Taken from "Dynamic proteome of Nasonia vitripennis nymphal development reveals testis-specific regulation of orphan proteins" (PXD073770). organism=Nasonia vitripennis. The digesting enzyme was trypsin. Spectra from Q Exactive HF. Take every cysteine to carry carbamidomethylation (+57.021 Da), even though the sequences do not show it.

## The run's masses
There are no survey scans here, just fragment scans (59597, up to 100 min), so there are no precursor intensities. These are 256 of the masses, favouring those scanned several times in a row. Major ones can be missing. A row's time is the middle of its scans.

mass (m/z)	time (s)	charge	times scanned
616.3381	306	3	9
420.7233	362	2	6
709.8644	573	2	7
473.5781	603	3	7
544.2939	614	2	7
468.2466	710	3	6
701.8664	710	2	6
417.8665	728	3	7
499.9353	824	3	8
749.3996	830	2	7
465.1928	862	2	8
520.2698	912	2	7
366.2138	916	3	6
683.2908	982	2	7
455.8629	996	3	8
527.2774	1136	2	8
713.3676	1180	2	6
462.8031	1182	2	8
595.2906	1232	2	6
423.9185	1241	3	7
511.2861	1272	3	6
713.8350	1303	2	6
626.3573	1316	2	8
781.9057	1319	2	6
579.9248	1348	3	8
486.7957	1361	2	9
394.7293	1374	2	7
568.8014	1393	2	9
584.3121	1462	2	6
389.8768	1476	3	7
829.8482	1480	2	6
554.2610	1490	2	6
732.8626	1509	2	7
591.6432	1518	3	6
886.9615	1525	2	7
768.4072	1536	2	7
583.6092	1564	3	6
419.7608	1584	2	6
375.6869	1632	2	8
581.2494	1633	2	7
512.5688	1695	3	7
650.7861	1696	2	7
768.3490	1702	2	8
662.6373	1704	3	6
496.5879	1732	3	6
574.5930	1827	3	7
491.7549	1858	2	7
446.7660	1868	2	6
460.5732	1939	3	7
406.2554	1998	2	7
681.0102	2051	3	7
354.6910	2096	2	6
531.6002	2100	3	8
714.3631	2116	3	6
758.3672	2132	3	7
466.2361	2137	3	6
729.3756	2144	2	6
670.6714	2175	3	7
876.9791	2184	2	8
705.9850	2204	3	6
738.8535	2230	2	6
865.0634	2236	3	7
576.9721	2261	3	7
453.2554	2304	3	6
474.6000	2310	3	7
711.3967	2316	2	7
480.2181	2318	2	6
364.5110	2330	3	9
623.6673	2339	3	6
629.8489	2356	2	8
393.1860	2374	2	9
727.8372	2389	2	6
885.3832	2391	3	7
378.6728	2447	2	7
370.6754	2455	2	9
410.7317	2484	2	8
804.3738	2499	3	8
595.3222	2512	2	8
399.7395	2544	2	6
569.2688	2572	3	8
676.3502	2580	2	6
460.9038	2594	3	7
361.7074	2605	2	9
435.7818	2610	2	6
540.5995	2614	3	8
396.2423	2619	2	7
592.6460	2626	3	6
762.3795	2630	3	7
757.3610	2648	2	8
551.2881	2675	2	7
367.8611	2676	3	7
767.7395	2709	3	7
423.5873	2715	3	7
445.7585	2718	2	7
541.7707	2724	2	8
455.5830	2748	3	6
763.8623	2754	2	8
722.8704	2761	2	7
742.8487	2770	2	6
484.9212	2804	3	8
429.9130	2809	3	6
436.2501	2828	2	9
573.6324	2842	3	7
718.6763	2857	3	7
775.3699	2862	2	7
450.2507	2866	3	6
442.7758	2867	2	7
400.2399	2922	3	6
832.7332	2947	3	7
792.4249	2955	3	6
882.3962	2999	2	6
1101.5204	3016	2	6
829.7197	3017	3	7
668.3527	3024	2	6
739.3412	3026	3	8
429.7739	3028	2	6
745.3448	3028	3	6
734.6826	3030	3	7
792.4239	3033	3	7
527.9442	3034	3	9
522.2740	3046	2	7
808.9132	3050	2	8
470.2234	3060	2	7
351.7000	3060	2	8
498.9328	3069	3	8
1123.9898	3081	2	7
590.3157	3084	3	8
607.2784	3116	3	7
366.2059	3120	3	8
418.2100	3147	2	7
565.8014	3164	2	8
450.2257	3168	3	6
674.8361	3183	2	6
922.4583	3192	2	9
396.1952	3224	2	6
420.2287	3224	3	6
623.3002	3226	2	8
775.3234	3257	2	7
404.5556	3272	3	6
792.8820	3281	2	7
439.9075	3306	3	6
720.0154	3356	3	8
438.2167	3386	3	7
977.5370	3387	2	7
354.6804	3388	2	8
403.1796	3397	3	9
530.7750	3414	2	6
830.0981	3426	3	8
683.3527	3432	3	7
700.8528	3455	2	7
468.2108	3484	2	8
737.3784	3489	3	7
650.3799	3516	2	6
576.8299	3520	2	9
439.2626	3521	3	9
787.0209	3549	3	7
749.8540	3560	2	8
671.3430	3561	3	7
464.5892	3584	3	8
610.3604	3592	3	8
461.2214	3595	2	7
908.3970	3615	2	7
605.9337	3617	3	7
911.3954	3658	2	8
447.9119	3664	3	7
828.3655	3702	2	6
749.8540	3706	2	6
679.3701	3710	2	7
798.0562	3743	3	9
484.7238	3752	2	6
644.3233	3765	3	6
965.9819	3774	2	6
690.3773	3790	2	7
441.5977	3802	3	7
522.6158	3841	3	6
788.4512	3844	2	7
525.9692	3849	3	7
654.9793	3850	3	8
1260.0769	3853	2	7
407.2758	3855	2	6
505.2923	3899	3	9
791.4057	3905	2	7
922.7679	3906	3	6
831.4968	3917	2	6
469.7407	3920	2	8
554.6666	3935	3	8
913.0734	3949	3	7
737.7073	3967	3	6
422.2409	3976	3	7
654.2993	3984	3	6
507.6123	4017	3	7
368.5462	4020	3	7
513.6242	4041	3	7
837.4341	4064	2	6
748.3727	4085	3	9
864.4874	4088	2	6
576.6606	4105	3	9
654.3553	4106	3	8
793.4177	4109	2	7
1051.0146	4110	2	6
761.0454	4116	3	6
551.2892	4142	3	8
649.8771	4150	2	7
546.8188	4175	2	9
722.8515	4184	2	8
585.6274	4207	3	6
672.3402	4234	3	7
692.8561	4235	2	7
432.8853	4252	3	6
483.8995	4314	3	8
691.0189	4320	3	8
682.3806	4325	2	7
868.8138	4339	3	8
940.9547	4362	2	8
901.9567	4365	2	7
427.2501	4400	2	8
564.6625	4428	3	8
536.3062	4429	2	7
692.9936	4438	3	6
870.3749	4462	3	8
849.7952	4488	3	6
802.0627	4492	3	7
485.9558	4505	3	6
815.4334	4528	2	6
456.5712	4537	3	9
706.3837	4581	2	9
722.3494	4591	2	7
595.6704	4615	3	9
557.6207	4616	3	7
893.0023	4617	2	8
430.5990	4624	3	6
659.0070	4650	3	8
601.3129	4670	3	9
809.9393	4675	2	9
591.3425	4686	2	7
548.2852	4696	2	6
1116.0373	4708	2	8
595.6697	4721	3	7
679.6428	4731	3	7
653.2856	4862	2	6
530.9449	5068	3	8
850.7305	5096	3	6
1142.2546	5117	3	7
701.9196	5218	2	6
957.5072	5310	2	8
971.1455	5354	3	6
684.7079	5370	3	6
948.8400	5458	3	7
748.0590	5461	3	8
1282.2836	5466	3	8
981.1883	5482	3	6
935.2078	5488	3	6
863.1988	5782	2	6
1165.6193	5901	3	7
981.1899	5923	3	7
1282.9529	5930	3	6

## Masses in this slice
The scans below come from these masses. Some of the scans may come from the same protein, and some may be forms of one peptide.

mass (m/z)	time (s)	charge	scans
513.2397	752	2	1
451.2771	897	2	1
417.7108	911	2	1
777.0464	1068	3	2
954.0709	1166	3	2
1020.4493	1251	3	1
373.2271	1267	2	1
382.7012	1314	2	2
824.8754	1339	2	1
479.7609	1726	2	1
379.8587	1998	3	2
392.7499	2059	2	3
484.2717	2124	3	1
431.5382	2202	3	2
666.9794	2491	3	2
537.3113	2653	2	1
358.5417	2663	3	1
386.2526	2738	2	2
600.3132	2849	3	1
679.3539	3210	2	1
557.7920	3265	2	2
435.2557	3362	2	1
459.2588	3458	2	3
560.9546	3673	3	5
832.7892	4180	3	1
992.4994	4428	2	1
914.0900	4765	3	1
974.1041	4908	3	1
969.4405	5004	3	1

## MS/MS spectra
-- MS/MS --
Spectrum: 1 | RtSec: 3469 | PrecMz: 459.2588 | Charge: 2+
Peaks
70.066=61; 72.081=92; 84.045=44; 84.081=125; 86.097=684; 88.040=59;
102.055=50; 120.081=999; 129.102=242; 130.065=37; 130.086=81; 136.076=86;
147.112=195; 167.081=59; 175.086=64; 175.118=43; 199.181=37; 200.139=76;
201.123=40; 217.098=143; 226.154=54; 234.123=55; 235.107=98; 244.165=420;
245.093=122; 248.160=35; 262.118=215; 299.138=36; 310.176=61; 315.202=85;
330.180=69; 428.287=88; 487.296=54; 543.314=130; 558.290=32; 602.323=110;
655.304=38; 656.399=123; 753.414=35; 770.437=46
Possible identities:
1. FNIDLAPK, probability 99%
Annotated peaks:
147.112,y1+
244.165,y2+
315.202,y3+
428.287,y4+
543.314,y5+
656.399,y6+
770.437,y7+
262.118,b2+
129.102,y1-H2O+
130.086,y1-NH3+
226.154,y2-H2O+
753.414,y7-NH3+
245.093,b2-NH3+
234.123,a2+
70.066,Imm-P
84.081,Imm-K-NH3
86.097,Imm-L/I
88.040,Imm-D
120.081,Imm-F

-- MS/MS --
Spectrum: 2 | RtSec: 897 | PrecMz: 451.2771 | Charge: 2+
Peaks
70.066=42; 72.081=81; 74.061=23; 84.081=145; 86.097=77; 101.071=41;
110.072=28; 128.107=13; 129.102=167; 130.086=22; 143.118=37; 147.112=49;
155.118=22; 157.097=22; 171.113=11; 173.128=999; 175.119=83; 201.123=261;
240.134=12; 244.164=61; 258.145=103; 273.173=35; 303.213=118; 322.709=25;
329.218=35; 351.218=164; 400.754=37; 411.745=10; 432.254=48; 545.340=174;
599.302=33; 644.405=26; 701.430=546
Possible identities:
1. TVGVIEKR, probability 99%
Annotated peaks:
175.119,y1+
303.213,y2+
432.254,y3+
545.340,y4+
273.173,y4++
644.405,y5+
322.709,y5++
701.430,y6+
351.218,y6++
400.754,y7++
201.123,b2+
258.145,b3+
240.134,b3-H2O+
74.061,a1+
173.128,a2+
129.102,internal VG-CO
157.097,internal VG
72.081,Imm-V
84.081,Imm-K-NH3
86.097,Imm-L/I

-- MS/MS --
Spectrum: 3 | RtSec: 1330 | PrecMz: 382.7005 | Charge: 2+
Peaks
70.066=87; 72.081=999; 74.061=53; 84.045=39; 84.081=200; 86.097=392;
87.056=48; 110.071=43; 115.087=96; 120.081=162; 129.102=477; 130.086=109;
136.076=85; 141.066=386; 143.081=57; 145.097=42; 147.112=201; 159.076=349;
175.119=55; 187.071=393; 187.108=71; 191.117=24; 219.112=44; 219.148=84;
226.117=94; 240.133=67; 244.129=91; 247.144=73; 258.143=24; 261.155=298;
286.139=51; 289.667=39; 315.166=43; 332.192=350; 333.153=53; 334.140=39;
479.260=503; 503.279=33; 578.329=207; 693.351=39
Possible identities:
1. ADVFANK, probability 99%
Annotated peaks:
147.112,y1+
261.155,y2+
332.192,y3+
479.260,y4+
240.133,y4++
578.329,y5+
289.667,y5++
693.351,y6+
187.071,b2+
286.139,b3+
129.102,y1-H2O+
130.086,y1-NH3+
244.129,y2-NH3+
315.166,y3-NH3+
159.076,a2+
258.143,a3+
191.117,internal FA-CO
219.112,internal FA
219.148,internal VF-CO
247.144,internal VF
333.153,internal FAN
72.081,Imm-V
84.081,Imm-K-NH3
87.056,Imm-N
120.081,Imm-F

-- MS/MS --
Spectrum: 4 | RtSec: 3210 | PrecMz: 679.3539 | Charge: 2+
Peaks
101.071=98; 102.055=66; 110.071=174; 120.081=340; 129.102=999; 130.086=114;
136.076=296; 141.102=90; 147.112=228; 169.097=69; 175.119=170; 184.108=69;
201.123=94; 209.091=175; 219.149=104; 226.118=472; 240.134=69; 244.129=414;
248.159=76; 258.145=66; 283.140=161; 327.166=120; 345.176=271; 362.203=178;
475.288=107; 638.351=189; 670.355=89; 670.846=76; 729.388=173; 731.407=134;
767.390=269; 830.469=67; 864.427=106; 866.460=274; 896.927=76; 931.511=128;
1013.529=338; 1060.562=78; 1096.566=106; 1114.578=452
Possible identities:
1. DKTFVEYLNTK, probability 99%
Annotated peaks:
147.112,y1+
248.159,y2+
362.203,y3+
475.288,y4+
638.351,y5+
767.390,y6+
866.460,y7+
1013.529,y8+
1114.578,y9+
244.129,b2+
345.176,b3+
129.102,y1-H2O+
130.086,y1-NH3+
1096.566,y9-H2O+
226.118,b2-H2O+
327.166,b3-H2O+
102.055,Imm-E
120.081,Imm-F
136.076,Imm-Y

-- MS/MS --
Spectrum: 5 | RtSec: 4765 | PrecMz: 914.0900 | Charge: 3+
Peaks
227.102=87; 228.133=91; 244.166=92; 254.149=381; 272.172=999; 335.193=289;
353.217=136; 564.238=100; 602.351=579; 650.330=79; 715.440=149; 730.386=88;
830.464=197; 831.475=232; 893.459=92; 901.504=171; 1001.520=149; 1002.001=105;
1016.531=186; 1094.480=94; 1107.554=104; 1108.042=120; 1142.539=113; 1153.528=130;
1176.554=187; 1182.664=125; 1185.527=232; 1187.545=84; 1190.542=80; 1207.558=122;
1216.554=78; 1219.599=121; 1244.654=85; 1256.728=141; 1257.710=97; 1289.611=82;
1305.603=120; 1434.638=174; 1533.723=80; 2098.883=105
Possible identities:
1. ASNQYSTVENIVEECDADLPAVSTK, probability 99%
Annotated peaks:
335.193,y3+
602.351,y6+
715.440,y7+
830.464,y8+
901.504,y9+
1016.531,y10+
1176.554,y11+
1305.603,y12+
1434.638,y13+
1533.723,y14+
564.238,b5+
1094.480,b10+
1207.558,b11+
1190.542,b11-NH3+
1289.611,b12-NH3+

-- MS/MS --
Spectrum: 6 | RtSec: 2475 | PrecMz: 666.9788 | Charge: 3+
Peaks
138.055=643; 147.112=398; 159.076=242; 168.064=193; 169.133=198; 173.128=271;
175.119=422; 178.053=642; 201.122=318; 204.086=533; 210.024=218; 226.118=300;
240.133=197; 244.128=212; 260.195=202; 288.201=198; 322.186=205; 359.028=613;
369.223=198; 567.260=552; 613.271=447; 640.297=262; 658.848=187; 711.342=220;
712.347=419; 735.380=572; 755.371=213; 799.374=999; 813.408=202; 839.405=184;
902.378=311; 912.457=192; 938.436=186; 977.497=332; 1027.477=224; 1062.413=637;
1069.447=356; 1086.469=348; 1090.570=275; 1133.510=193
Possible identities:
1. QKDADVAGDADISVQM(ox)YR via the M+1 peak, probability 90%
Annotated peaks:
175.119,y1+
613.271,y4+
712.347,y5+
799.374,y6+
912.457,y7+
1027.477,y8+
1086.469,b11+
735.380,y6-CH4SO+
240.133,b2-NH3+
640.297,b6-NH3+
1069.447,b11-NH3+

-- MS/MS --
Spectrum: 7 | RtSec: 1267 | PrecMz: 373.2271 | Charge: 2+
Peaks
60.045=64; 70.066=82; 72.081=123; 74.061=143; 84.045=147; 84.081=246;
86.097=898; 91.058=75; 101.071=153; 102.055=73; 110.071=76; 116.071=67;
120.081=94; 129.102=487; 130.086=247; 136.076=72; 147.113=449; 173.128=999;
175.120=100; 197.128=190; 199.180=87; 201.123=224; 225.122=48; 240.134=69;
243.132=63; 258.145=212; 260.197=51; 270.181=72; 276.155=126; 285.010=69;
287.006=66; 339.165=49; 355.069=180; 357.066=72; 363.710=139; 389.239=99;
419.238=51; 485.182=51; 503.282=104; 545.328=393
Against scan 2, this peptide measures about 156.10 Da lighter. Shared peaks include scan 2's b2+ and b3+. Moved by the same mass: that scan's y2+ to 147.113 (y1+ here), y3+ to 276.155 (y2+ here), y4+ to 389.239 (y3+ here), y6+ to 545.328 (y5+ here).
Possible identities:
1. TVGVIEK, probability 99%
Annotated peaks:
147.113,y1+
276.155,y2+
389.239,y3+
545.328,y5+
201.123,b2+
258.145,b3+
129.102,y1-H2O+
130.086,y1-NH3+
240.134,b3-H2O+
74.061,a1+
173.128,a2+
225.122,internal IE-H2O
243.132,internal IE
270.181,internal GVI
72.081,Imm-V
84.045,Imm-E-H2O
84.081,Imm-K-NH3
86.097,Imm-L/I
102.055,Imm-E

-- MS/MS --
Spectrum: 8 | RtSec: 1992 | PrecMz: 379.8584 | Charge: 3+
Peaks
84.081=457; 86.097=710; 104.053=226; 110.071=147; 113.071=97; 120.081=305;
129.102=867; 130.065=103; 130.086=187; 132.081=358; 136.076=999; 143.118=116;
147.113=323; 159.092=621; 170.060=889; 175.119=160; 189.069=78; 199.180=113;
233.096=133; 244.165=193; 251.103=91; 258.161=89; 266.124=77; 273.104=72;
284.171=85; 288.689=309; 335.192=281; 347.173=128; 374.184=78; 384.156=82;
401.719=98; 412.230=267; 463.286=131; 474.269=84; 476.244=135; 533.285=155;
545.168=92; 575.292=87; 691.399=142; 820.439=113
Possible identities:
1. WMEDLKTSK, probability 99%
Annotated peaks:
147.113,y1+
335.192,y3+
463.286,y4+
288.689,y5++
691.399,y6+
820.439,y7+
476.244,y8++
129.102,y1-H2O+
130.086,y1-NH3+
401.719,y7-H2O++
374.184,precursor-NH3+++
84.081,Imm-K-NH3
86.097,Imm-L/I
104.053,Imm-M
159.092,Imm-W

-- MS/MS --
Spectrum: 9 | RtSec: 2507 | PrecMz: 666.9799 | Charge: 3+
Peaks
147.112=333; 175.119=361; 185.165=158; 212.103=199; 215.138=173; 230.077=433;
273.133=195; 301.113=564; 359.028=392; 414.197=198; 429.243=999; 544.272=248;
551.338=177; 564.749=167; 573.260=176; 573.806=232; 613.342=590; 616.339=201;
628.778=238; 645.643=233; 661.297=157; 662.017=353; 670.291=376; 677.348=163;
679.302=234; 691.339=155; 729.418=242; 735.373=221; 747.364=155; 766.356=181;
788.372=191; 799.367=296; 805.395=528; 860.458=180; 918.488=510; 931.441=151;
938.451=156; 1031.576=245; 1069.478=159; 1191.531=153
Possible identities:
1. HYVM(ox)QAIAMATDKTSCR, probability 80%
2. HYVMQAIAM(ox)ATDKTSCR, probability 10%
Annotated peaks, assuming the first:
175.119,y1+
766.356,y6+
938.451,y8+
1069.478,y9+
931.441,y16++
273.133,a2+
661.297,precursor-NH3+++

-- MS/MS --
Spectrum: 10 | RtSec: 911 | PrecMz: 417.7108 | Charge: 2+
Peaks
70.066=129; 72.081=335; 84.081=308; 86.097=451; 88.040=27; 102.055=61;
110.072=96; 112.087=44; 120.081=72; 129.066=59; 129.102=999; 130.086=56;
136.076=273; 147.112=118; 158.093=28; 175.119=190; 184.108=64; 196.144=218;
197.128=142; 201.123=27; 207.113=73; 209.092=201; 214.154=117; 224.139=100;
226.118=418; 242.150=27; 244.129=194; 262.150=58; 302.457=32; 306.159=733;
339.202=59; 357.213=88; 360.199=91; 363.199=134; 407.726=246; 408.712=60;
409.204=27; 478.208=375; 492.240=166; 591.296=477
Possible identities:
1. DKIGDMR, probability 95%
Annotated peaks:
175.119,y1+
306.159,y2+
478.208,y4+
591.296,y5+
360.199,y6++
244.129,b2+
357.213,b3+
158.093,y1-NH3+
226.118,b2-H2O+
339.202,b3-H2O+
88.040,a1+
84.081,Imm-K-NH3
86.097,Imm-L/I
112.087,Imm-R-NH3

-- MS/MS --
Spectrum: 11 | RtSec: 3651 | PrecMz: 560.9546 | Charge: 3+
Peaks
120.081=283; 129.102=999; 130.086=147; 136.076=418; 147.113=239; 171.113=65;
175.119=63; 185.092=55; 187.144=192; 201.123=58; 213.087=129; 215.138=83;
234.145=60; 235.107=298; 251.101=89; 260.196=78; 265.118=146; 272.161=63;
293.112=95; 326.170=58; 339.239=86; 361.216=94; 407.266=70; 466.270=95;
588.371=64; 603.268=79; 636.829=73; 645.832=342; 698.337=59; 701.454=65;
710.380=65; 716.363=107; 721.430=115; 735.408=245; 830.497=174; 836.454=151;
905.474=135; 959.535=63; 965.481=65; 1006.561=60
Possible identities:
1. DFKPDLEDGEKFLK, probability 99%
Annotated peaks:
147.113,y1+
260.196,y2+
407.266,y3+
721.430,y6+
361.216,y6++
836.454,y7+
965.481,y8+
645.832,y11++
603.268,b5+
716.363,b6+
129.102,y1-H2O+
130.086,y1-NH3+
636.829,y11-H2O++
235.107,a2+
326.170,internal PDL
120.081,Imm-F
Probable second peptide in the scan: YEEITNLIK [z=2] - b2+ 293.112, y5+ 588.371, y6+ 701.454, y7+ 830.497, y8+ 959.535

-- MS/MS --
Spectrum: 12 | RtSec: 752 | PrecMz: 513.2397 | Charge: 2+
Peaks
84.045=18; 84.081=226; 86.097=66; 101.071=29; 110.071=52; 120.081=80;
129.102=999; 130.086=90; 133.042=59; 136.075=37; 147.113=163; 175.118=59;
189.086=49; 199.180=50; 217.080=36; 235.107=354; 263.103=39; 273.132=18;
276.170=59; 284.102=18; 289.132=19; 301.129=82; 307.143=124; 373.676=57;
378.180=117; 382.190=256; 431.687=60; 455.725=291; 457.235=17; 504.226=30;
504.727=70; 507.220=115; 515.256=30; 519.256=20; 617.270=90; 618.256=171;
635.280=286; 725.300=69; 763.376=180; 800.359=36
Possible identities:
1. DFKQEACK, probability 99%
Annotated peaks:
147.113,y1+
307.143,y2+
378.180,y3+
507.220,y4+
635.280,y5+
763.376,y6+
382.190,y6++
455.725,y7++
263.103,b2+
519.256,b4+
129.102,y1-H2O+
130.086,y1-NH3+
289.132,y2-H2O+
617.270,y5-H2O+
618.256,y5-NH3+
373.676,y6-NH3++
235.107,a2+
504.727,precursor-NH3++
276.170,internal FK
84.045,Imm-E-H2O
84.081,Imm-K-NH3
101.071,Imm-Q
120.081,Imm-F
133.042,Imm-C(cam)

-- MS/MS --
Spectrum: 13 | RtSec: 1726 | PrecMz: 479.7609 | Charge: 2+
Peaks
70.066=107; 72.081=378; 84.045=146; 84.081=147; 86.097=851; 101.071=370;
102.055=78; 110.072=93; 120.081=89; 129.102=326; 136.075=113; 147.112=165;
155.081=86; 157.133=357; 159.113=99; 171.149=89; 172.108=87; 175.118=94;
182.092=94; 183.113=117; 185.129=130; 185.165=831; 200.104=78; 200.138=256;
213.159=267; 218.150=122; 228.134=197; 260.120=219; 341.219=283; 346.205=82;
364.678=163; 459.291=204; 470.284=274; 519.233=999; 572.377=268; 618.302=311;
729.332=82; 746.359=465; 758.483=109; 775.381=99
Possible identities:
1. LVQVPCSR, probability 99%
Annotated peaks:
175.118,y1+
519.233,y4+
260.120,y4++
618.302,y5+
746.359,y6+
213.159,b2+
341.219,b3+
729.332,y6-NH3+
364.678,y6-H2O++
185.165,a2+
200.138,internal VQ-CO
228.134,internal VQ
70.066,Imm-P
72.081,Imm-V
84.045,Imm-Q-NH3
86.097,Imm-L/I
101.071,Imm-Q

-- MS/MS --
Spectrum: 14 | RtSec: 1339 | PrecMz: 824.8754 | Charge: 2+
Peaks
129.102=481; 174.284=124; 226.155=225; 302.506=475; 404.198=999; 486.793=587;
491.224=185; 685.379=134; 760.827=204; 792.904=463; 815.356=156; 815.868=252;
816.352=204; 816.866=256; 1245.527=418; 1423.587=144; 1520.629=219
Possible identities:
1. KPEDEDTETLSPCK, probability 90%
Annotated peaks:
404.198,y3+
491.224,y4+
1423.587,y12+
1520.629,y13+
760.827,y13++
226.155,b2+
815.356,b7+
1245.527,b11+
129.102,y1-H2O+
815.868,precursor-H2O++
816.352,precursor-NH3++

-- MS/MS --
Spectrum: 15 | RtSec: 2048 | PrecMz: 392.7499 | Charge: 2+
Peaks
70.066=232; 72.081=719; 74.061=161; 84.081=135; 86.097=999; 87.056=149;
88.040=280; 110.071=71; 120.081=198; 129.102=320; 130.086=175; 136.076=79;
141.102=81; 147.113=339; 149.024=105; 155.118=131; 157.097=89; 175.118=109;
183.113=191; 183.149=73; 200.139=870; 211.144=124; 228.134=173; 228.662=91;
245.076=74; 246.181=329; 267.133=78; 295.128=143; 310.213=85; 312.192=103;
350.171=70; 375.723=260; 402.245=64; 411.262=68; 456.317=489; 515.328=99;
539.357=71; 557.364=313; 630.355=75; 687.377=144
Possible identities:
1. NLTPIVK, probability 98%
Annotated peaks:
147.113,y1+
246.181,y2+
456.317,y4+
228.662,y4++
557.364,y5+
228.134,b2+
129.102,y1-H2O+
130.086,y1-NH3+
539.357,y5-H2O+
87.056,a1+
200.139,a2+
183.149,internal PI-CO
211.144,internal PI
310.213,internal PIV
312.192,internal LTP
411.262,internal TPIV
70.066,Imm-P
72.081,Imm-V
74.061,Imm-T
84.081,Imm-K-NH3
86.097,Imm-L/I
Probable second peptide in the scan: VGDLNLR [z=2] - b2+ 157.097, y1+ 175.118, y3+ 402.245, y4+ 515.328, y5+ 630.355, y6+ 687.377

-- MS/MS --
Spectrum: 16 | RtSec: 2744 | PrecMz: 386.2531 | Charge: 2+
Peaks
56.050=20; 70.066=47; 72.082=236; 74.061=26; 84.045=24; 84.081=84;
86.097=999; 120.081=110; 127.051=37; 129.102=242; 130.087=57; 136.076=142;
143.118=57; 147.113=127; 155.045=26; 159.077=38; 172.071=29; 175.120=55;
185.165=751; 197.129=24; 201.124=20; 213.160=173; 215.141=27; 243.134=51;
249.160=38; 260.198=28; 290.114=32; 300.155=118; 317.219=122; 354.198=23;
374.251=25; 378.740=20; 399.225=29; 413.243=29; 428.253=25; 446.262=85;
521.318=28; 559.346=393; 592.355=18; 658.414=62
Possible identities:
1. LVIEGIK, probability 95%
Annotated peaks:
147.113,y1+
260.198,y2+
317.219,y3+
446.262,y4+
559.346,y5+
658.414,y6+
213.160,b2+
129.102,y1-H2O+
130.087,y1-NH3+
428.253,y4-H2O+
185.165,a2+
215.141,internal IE-CO
243.134,internal IE
300.155,internal IEG
399.225,internal VIEG
413.243,internal IEGI
72.082,Imm-V
84.045,Imm-E-H2O
84.081,Imm-K-NH3
86.097,Imm-L/I

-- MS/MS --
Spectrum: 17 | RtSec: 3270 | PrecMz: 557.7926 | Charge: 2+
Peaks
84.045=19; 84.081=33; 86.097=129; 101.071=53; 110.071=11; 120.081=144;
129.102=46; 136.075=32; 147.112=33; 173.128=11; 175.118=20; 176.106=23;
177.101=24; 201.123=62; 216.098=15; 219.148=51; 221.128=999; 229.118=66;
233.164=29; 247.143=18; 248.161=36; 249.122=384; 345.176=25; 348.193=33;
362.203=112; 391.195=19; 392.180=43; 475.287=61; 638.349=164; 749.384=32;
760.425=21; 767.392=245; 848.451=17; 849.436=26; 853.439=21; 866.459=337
Compared with scan 4, this peptide measures about 243.12 Da lighter. Shared peaks include that scan's y1+, y2+, y3+, y4+, y5+, y6+ and y7+.
Possible identities:
1. TFVEYLNTK, probability 99%
Annotated peaks:
147.112,y1+
248.161,y2+
362.203,y3+
475.287,y4+
638.349,y5+
767.392,y6+
866.459,y7+
249.122,b2+
348.193,b3+
129.102,y1-H2O+
345.176,y3-NH3+
749.384,y6-H2O+
848.451,y7-H2O+
849.436,y7-NH3+
221.128,a2+
201.123,internal VE-CO
216.098,internal NT
219.148,internal FV-CO
229.118,internal VE
247.143,internal FV
391.195,internal YLN
392.180,internal VEY
84.045,Imm-E-H2O
84.081,Imm-K-NH3
86.097,Imm-L/I
120.081,Imm-F
136.075,Imm-Y

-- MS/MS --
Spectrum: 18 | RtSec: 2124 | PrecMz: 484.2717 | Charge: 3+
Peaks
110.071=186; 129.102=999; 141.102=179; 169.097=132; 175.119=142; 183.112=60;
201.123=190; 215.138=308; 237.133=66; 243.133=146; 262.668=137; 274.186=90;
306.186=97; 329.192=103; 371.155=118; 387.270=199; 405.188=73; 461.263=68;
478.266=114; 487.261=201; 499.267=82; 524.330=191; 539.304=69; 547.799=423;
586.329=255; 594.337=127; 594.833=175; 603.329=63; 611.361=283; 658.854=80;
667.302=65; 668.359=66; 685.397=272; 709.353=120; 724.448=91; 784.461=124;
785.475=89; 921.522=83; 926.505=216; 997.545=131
Possible identities:
1. EVKPASDISHLVR, probability 99%
Annotated peaks:
175.119,y1+
274.186,y2+
387.270,y3+
524.330,y4+
262.668,y4++
611.361,y5+
306.186,y5++
724.448,y6+
926.505,y8+
997.545,y9+
499.267,y9++
547.799,y10++
594.337,y5-NH3+
603.329,y11-NH3++
709.353,b7-H2O+
201.123,a2+
478.266,precursor-H2O+++
141.102,internal PA-CO
169.097,internal PA
371.155,internal PASD
110.071,Imm-H
Probable second peptide in the scan: LEQGVHVVVGTPGR [z=3] - b2+ 243.133, y3+ 329.192, y5+ 487.261, y6+ 586.329, y7+ 685.397, y8+ 784.461, y9+ 921.522

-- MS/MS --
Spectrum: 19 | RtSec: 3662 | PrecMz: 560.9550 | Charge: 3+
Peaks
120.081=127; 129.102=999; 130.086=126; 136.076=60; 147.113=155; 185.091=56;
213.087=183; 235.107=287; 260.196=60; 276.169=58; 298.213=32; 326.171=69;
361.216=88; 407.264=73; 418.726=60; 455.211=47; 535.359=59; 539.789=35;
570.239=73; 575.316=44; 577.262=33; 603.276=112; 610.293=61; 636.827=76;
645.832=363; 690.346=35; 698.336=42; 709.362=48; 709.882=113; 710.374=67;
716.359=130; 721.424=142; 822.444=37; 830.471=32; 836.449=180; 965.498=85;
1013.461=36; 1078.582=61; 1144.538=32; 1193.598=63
The same precursor as scan 11 and at about the same time. The peaks in common include that scan's y1+, y2+, y3+, y6+, y6++, y7+, y8+ and y11++.
Possible identities:
1. DFKPDLEDGEKFLK, probability 99%
Annotated peaks:
147.113,y1+
260.196,y2+
407.264,y3+
535.359,y4+
721.424,y6+
361.216,y6++
836.449,y7+
418.726,y7++
965.498,y8+
1078.582,y9+
539.789,y9++
1193.598,y10+
645.832,y11++
709.882,y12++
603.276,b5+
716.359,b6+
129.102,y1-H2O+
130.086,y1-NH3+
636.827,y11-H2O++
235.107,a2+
185.091,internal PD-CO
213.087,internal PD
276.169,internal FK
326.171,internal PDL
455.211,internal PDLE
570.239,internal PDLED
120.081,Imm-F

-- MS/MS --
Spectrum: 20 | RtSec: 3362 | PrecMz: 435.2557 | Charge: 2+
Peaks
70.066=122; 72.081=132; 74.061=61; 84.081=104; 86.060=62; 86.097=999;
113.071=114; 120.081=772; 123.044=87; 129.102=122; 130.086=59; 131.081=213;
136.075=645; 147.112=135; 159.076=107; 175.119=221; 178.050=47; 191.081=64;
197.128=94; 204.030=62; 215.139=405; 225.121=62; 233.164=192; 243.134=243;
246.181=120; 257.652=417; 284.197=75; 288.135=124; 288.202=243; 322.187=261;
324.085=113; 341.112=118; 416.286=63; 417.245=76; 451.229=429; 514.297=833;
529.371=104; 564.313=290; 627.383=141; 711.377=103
Possible identities:
1. ELLPEIR, probability 90%
Annotated peaks:
175.119,y1+
288.202,y2+
417.245,y3+
514.297,y4+
257.652,y4++
627.383,y5+
243.134,b2+
225.121,b2-H2O+
215.139,a2+
70.066,Imm-P
86.097,Imm-L/I

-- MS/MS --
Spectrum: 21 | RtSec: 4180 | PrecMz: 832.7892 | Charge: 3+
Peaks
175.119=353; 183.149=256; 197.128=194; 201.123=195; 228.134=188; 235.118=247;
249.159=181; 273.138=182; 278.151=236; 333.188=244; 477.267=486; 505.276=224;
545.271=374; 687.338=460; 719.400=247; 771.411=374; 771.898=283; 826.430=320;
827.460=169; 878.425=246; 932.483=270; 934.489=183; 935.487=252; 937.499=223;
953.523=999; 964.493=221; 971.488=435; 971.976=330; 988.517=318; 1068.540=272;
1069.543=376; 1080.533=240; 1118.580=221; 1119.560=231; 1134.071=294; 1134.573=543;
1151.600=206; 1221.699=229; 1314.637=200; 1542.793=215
Possible identities: unknown

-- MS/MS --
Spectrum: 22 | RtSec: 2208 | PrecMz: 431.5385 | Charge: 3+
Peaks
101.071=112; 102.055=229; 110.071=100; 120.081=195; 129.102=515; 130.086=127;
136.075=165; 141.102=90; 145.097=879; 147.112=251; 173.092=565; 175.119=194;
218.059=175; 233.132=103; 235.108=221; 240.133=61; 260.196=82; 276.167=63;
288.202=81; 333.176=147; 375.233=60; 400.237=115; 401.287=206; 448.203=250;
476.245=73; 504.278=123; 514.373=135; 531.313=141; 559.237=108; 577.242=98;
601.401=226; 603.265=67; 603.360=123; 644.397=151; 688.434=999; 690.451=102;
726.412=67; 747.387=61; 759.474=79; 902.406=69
Relative to scan 11, the neutral mass is about 388.25 Da lighter. Shared peaks include that scan's y1+. Moved by the same mass: scan 11's y6+ to 333.176 (y3+ here), y7+ to 448.203 (y4+ here), y8+ to 577.242 (y5+ here).
Possible identities:
1. DFKPDLEDGEK, probability 99%
Annotated peaks:
147.112,y1+
333.176,y3+
448.203,y4+
577.242,y5+
902.406,y8+
129.102,y1-H2O+
130.086,y1-NH3+
559.237,y5-H2O+
235.108,a2+
102.055,Imm-E
120.081,Imm-F
Probable second peptide in the scan: TASSIILR [z=2] - b2+ 173.092, y1+ 175.119, y2+ 288.202, y3+ 401.287, y4+ 514.373, y5+ 601.401, y6+ 688.434, y7+ 759.474

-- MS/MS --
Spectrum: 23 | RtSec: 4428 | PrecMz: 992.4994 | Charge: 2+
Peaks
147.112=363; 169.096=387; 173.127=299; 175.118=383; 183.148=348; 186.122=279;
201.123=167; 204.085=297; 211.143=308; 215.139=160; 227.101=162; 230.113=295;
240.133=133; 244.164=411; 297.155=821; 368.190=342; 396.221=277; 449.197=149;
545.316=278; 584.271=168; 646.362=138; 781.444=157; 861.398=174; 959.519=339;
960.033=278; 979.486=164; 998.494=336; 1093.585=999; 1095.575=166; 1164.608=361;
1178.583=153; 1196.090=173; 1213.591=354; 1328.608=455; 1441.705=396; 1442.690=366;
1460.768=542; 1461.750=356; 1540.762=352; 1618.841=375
Possible identities: no confident match

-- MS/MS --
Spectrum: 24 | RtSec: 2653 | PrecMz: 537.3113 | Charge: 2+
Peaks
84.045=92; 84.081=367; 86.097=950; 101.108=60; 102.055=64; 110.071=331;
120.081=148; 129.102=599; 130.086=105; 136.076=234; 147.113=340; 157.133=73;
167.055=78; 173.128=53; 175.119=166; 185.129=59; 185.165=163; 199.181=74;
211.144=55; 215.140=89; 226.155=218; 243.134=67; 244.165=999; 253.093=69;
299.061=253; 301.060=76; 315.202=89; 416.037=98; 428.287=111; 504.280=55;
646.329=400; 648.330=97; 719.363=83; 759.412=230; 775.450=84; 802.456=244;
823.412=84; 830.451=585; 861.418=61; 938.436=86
Compared with scan 1, this peptide measures about 156.10 Da heavier. Shared peaks include scan 1's y1+, y2+, y3+ and y4+.
Possible identities:
1. RFNIDLAPK, probability 99%
Annotated peaks:
147.113,y1+
244.165,y2+
315.202,y3+
428.287,y4+
646.329,b5+
759.412,b6+
830.451,b7+
129.102,y1-H2O+
130.086,y1-NH3+
226.155,y2-H2O+
802.456,a7+
157.133,internal LA-CO
185.129,internal LA
84.081,Imm-K-NH3
86.097,Imm-L/I
101.108,Imm-K
120.081,Imm-F

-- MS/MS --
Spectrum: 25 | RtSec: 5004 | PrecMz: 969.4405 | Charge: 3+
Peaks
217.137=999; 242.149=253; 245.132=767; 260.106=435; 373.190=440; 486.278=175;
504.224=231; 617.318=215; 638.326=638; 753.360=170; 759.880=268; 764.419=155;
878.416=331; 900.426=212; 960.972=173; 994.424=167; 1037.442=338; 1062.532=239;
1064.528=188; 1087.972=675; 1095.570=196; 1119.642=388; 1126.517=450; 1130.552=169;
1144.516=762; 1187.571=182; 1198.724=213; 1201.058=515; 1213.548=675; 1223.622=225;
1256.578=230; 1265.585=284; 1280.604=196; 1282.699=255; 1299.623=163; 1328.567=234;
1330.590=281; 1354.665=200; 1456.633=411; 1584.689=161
Possible identities:
1. MLMQLLTSCLEQGADSPEFDGYRDK via the M+2 peak, probability 90%
Annotated peaks:
638.326,y5+
753.360,y6+
900.426,y7+
1126.517,y9+
1213.548,y10+
1328.567,y11+
1456.633,y13+
1584.689,y14+
1037.442,y18++
1087.972,y19++
1144.516,y20++
1201.058,y21++
1330.590,y23++
245.132,b2+
504.224,b4+
617.318,b5+
1256.578,y22-NH3++
217.137,a2+
242.149,internal QL
260.106,internal MQ
373.190,internal LMQ
486.278,internal LMQL

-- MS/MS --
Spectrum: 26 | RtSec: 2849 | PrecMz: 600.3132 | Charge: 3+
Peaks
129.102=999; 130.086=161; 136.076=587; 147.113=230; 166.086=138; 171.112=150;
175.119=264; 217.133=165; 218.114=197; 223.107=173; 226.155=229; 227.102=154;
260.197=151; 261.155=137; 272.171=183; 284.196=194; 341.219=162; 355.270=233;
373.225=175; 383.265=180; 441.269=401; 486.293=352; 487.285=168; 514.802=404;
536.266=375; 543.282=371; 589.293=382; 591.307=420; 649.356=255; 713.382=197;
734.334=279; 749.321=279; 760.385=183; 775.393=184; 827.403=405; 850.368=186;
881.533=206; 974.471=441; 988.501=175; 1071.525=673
Possible identities: none found
Some peaks fit a peptide that may have been co-isolated: KPFGASFGFGGK [z=2] - y1+ 147.113, b2+ 226.155, y3+ 261.155, b3+ 373.225, y9+ 827.403, y10+ 974.471, y11+ 1071.525

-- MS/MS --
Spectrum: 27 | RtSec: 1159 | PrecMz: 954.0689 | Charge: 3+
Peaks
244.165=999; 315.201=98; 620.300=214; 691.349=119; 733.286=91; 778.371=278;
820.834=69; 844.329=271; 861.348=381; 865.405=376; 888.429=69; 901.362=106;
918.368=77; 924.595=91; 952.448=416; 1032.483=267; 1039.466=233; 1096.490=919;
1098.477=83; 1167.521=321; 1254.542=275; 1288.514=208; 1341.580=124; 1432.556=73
Possible identities:
1. VAGGSCSNGAGPSGEGSSSSAGSSSSASM(ox)AAPK, probability 99%
Annotated peaks:
244.165,y2+
315.201,y3+
620.300,y6+
691.349,y7+
778.371,y8+
865.405,y9+
952.448,y10+
1039.466,y11+
1096.490,y12+
1167.521,y13+
1254.542,y14+
1341.580,y15+
733.286,b8+
861.348,b10+
918.368,b11+
1288.514,b15+
1432.556,b17+
1032.483,y12-CH4SO+
844.329,b10-NH3+

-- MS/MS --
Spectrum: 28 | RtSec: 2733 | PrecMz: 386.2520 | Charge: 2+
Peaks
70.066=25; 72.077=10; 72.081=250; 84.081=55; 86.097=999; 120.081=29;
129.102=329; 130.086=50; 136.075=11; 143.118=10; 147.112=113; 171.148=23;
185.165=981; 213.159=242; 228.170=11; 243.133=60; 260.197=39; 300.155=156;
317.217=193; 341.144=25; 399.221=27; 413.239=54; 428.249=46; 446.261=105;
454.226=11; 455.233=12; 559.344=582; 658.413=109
The same precursor as scan 16 and at about the same time. The peaks in common include scan 16's b2+, y1+, y2+, y3+, y4+, y5+ and y6+.
Possible identities:
1. LVIEGIK, probability 95%
Annotated peaks:
147.112,y1+
260.197,y2+
317.217,y3+
446.261,y4+
559.344,y5+
658.413,y6+
213.159,b2+
129.102,y1-H2O+
130.086,y1-NH3+
428.249,y4-H2O+
185.165,a2+
243.133,internal IE
300.155,internal IEG
399.221,internal VIEG
413.239,internal IEGI
72.081,Imm-V
84.081,Imm-K-NH3
86.097,Imm-L/I

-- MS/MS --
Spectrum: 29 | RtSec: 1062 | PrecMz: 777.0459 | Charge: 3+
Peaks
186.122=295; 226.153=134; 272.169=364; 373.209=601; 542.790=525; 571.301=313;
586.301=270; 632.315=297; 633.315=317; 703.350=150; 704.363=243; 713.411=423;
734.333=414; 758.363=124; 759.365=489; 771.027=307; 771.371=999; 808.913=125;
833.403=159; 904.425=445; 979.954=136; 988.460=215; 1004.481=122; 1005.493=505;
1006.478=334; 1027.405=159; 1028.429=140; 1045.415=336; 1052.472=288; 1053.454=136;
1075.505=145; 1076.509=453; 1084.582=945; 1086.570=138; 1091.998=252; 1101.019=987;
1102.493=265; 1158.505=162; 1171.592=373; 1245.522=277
Relative to scan 14, this peptide measures about 680.38 Da heavier. Recurring here: that scan's b2+ and b11+. Shifted by that mass, divided by the ion's charge: that scan's y3+ to 1084.582 (y9+ here), y4+ to 1171.592 (y10+ here), y13++ to 1101.019 (y19++ here).
Possible identities:
1. KPEDEDTETLSPCKKPTPEK, probability 90%
Annotated peaks:
373.209,y3+
571.301,y5+
1084.582,y9+
542.790,y9++
1171.592,y10+
586.301,y10++
1052.472,y18++
1101.019,y19++
226.153,b2+
1045.415,b9+
1158.505,b10+
1245.522,b11+
1091.998,b19++
1027.405,b9-H2O+
771.027,precursor-H2O+++
771.371,precursor-NH3+++

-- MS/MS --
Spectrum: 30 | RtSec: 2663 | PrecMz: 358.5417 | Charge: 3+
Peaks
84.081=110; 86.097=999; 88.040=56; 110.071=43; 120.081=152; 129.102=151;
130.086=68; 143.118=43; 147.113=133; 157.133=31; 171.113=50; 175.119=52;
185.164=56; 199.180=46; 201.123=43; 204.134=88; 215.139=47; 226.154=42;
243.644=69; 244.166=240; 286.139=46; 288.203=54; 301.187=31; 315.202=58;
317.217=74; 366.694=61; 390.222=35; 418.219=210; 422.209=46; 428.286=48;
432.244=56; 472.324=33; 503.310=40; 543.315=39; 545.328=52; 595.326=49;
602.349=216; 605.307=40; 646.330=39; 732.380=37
The same neutral mass as scan 24, in a different charge state and at about the same time. Recurring here: scan 24's b5+, y1+, y2+, y3+ and y4+.
Possible identities:
1. RFNIDLAPK, probability 99%
Annotated peaks:
147.113,y1+
244.166,y2+
315.202,y3+
428.286,y4+
543.315,y5+
418.219,b3+
646.330,b5+
129.102,y1-H2O+
130.086,y1-NH3+
226.154,y2-H2O+
390.222,a3+
84.081,Imm-K-NH3
86.097,Imm-L/I
88.040,Imm-D
120.081,Imm-F

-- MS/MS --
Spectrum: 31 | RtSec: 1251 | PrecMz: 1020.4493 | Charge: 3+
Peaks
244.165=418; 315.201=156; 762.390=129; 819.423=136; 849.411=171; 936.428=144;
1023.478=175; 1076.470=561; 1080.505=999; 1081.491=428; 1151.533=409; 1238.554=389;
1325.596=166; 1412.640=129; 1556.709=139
Possible identities:
1. SKVAGGSCSNGAGPSGEGSSSSAGSSSSASMAAPK, probability 90%
Annotated peaks:
244.165,y2+
762.390,y8+
849.411,y9+
936.428,y10+
1023.478,y11+
1080.505,y12+
1151.533,y13+
1238.554,y14+
1325.596,y15+
1412.640,y16+
1556.709,y18+
315.201,b3+
1076.470,b12+

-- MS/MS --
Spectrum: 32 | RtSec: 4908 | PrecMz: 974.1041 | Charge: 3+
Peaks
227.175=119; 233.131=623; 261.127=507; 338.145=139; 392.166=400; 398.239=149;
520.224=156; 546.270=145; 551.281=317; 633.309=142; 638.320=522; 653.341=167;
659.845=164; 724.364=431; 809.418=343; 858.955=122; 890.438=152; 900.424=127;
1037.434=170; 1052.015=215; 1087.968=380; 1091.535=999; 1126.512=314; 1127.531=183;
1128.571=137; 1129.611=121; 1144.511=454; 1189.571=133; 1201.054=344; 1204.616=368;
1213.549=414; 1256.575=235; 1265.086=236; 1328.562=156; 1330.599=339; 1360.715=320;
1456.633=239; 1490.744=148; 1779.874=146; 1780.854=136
Possible identities:
1. M(ox)LMQLLTSCLEQGADSPEFDGYRDK, probability 90%
Annotated peaks:
638.320,y5+
900.424,y7+
1126.512,y9+
1213.549,y10+
1328.562,y11+
1456.633,y13+
1037.434,y18++
1087.968,y19++
1144.511,y20++
1201.054,y21++
1265.086,y22++
1330.599,y23++
261.127,b2+
392.166,b3+
520.224,b4+
633.309,b5+
1256.575,y22-NH3++
1189.571,b10-H2O+
233.131,a2+
227.175,internal LL

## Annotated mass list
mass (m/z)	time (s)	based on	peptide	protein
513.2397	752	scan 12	DFKQEACK	Tetratricopeptide SHNi-TPR domain-containing protein (A0A7M7GFB5)
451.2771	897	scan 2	TVGVIEKR	Rab proteins geranylgeranyltransferase component A (A0A7M7G2A1)
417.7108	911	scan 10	DKIGDMR	Tetratricopeptide SHNi-TPR domain-containing protein (A0A7M7GFB5)
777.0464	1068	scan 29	KPEDEDTETLSPCKKPTPEK	Tetratricopeptide SHNi-TPR domain-containing protein (A0A7M7GFB5)
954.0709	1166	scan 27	VAGGSCSNGAGPSGEGSSSSAGSSSSASM(ox)AAPK	Tetratricopeptide SHNi-TPR domain-containing protein (A0A7M7GFB5)
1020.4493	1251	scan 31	SKVAGGSCSNGAGPSGEGSSSSAGSSSSASMAAPK	Tetratricopeptide SHNi-TPR domain-containing protein (A0A7M7GFB5)
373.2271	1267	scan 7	TVGVIEK	Rab proteins geranylgeranyltransferase component A (A0A7M7G2A1)
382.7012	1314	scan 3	ADVFANK	Rab proteins geranylgeranyltransferase component A (A0A7M7G2A1)
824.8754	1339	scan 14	KPEDEDTETLSPCK	Tetratricopeptide SHNi-TPR domain-containing protein (A0A7M7GFB5)
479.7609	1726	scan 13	LVQVPCSR	Rab proteins geranylgeranyltransferase component A (A0A7M7G2A1)
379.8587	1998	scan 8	WMEDLKTSK	Rab proteins geranylgeranyltransferase component A (A0A7M7G2A1)
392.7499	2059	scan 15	NLTPIVK	Rab proteins geranylgeranyltransferase component A (A0A7M7G2A1)
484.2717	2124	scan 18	EVKPASDISHLVR	Tetratricopeptide SHNi-TPR domain-containing protein (A0A7M7GFB5)
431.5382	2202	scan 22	DFKPDLEDGEK	Rab proteins geranylgeranyltransferase component A (A0A7M7G2A1)
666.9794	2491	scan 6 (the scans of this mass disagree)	QKDADVAGDADISVQM(ox)YR via the M+1 peak	Uncharacterized protein (A0A7M7H8W7)
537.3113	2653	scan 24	RFNIDLAPK	Rab proteins geranylgeranyltransferase component A (A0A7M7G2A1)
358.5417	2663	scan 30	RFNIDLAPK	Rab proteins geranylgeranyltransferase component A (A0A7M7G2A1)
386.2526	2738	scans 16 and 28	LVIEGIK	Tetratricopeptide SHNi-TPR domain-containing protein (A0A7M7GFB5)
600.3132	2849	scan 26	unlabelled	-
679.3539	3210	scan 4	DKTFVEYLNTK	Rab proteins geranylgeranyltransferase component A (A0A7M7G2A1)
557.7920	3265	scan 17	TFVEYLNTK	Rab proteins geranylgeranyltransferase component A (A0A7M7G2A1)
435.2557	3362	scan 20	ELLPEIR	Tetratricopeptide SHNi-TPR domain-containing protein (A0A7M7GFB5)
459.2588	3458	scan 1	FNIDLAPK	Rab proteins geranylgeranyltransferase component A (A0A7M7G2A1)
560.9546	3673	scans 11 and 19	DFKPDLEDGEKFLK	Rab proteins geranylgeranyltransferase component A (A0A7M7G2A1)
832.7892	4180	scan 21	unlabelled	-
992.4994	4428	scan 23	unlabelled	-
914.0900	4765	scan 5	ASNQYSTVENIVEECDADLPAVSTK	a variant or close relative of Rab proteins geranylgeranyltransferase component A (A0A7M7G2A1)
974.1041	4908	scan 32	M(ox)LMQLLTSCLEQGADSPEFDGYRDK	Rab proteins geranylgeranyltransferase component A (A0A7M7G2A1)
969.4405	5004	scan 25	MLMQLLTSCLEQGADSPEFDGYRDK via the M+2 peak	Rab proteins geranylgeranyltransferase component A (A0A7M7G2A1)

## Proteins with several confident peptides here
- Scans 1, 2, 3, 4, 5, 7, 8, 9, 11, 13, 15, 17, 19, 22, 24, 25, 30 and 32: 15 peptides of Rab proteins geranylgeranyltransferase component A (100116455, A0A7M7G2A1) or of its close relatives.
- Scans 10, 12, 14, 16, 18, 20, 27, 28, 29 and 31: 9 peptides of Tetratricopeptide SHNi-TPR domain-containing protein (100121842, A0A7M7GFB5). These scans cover residues 340-416 and 420-439 of its 441 residues.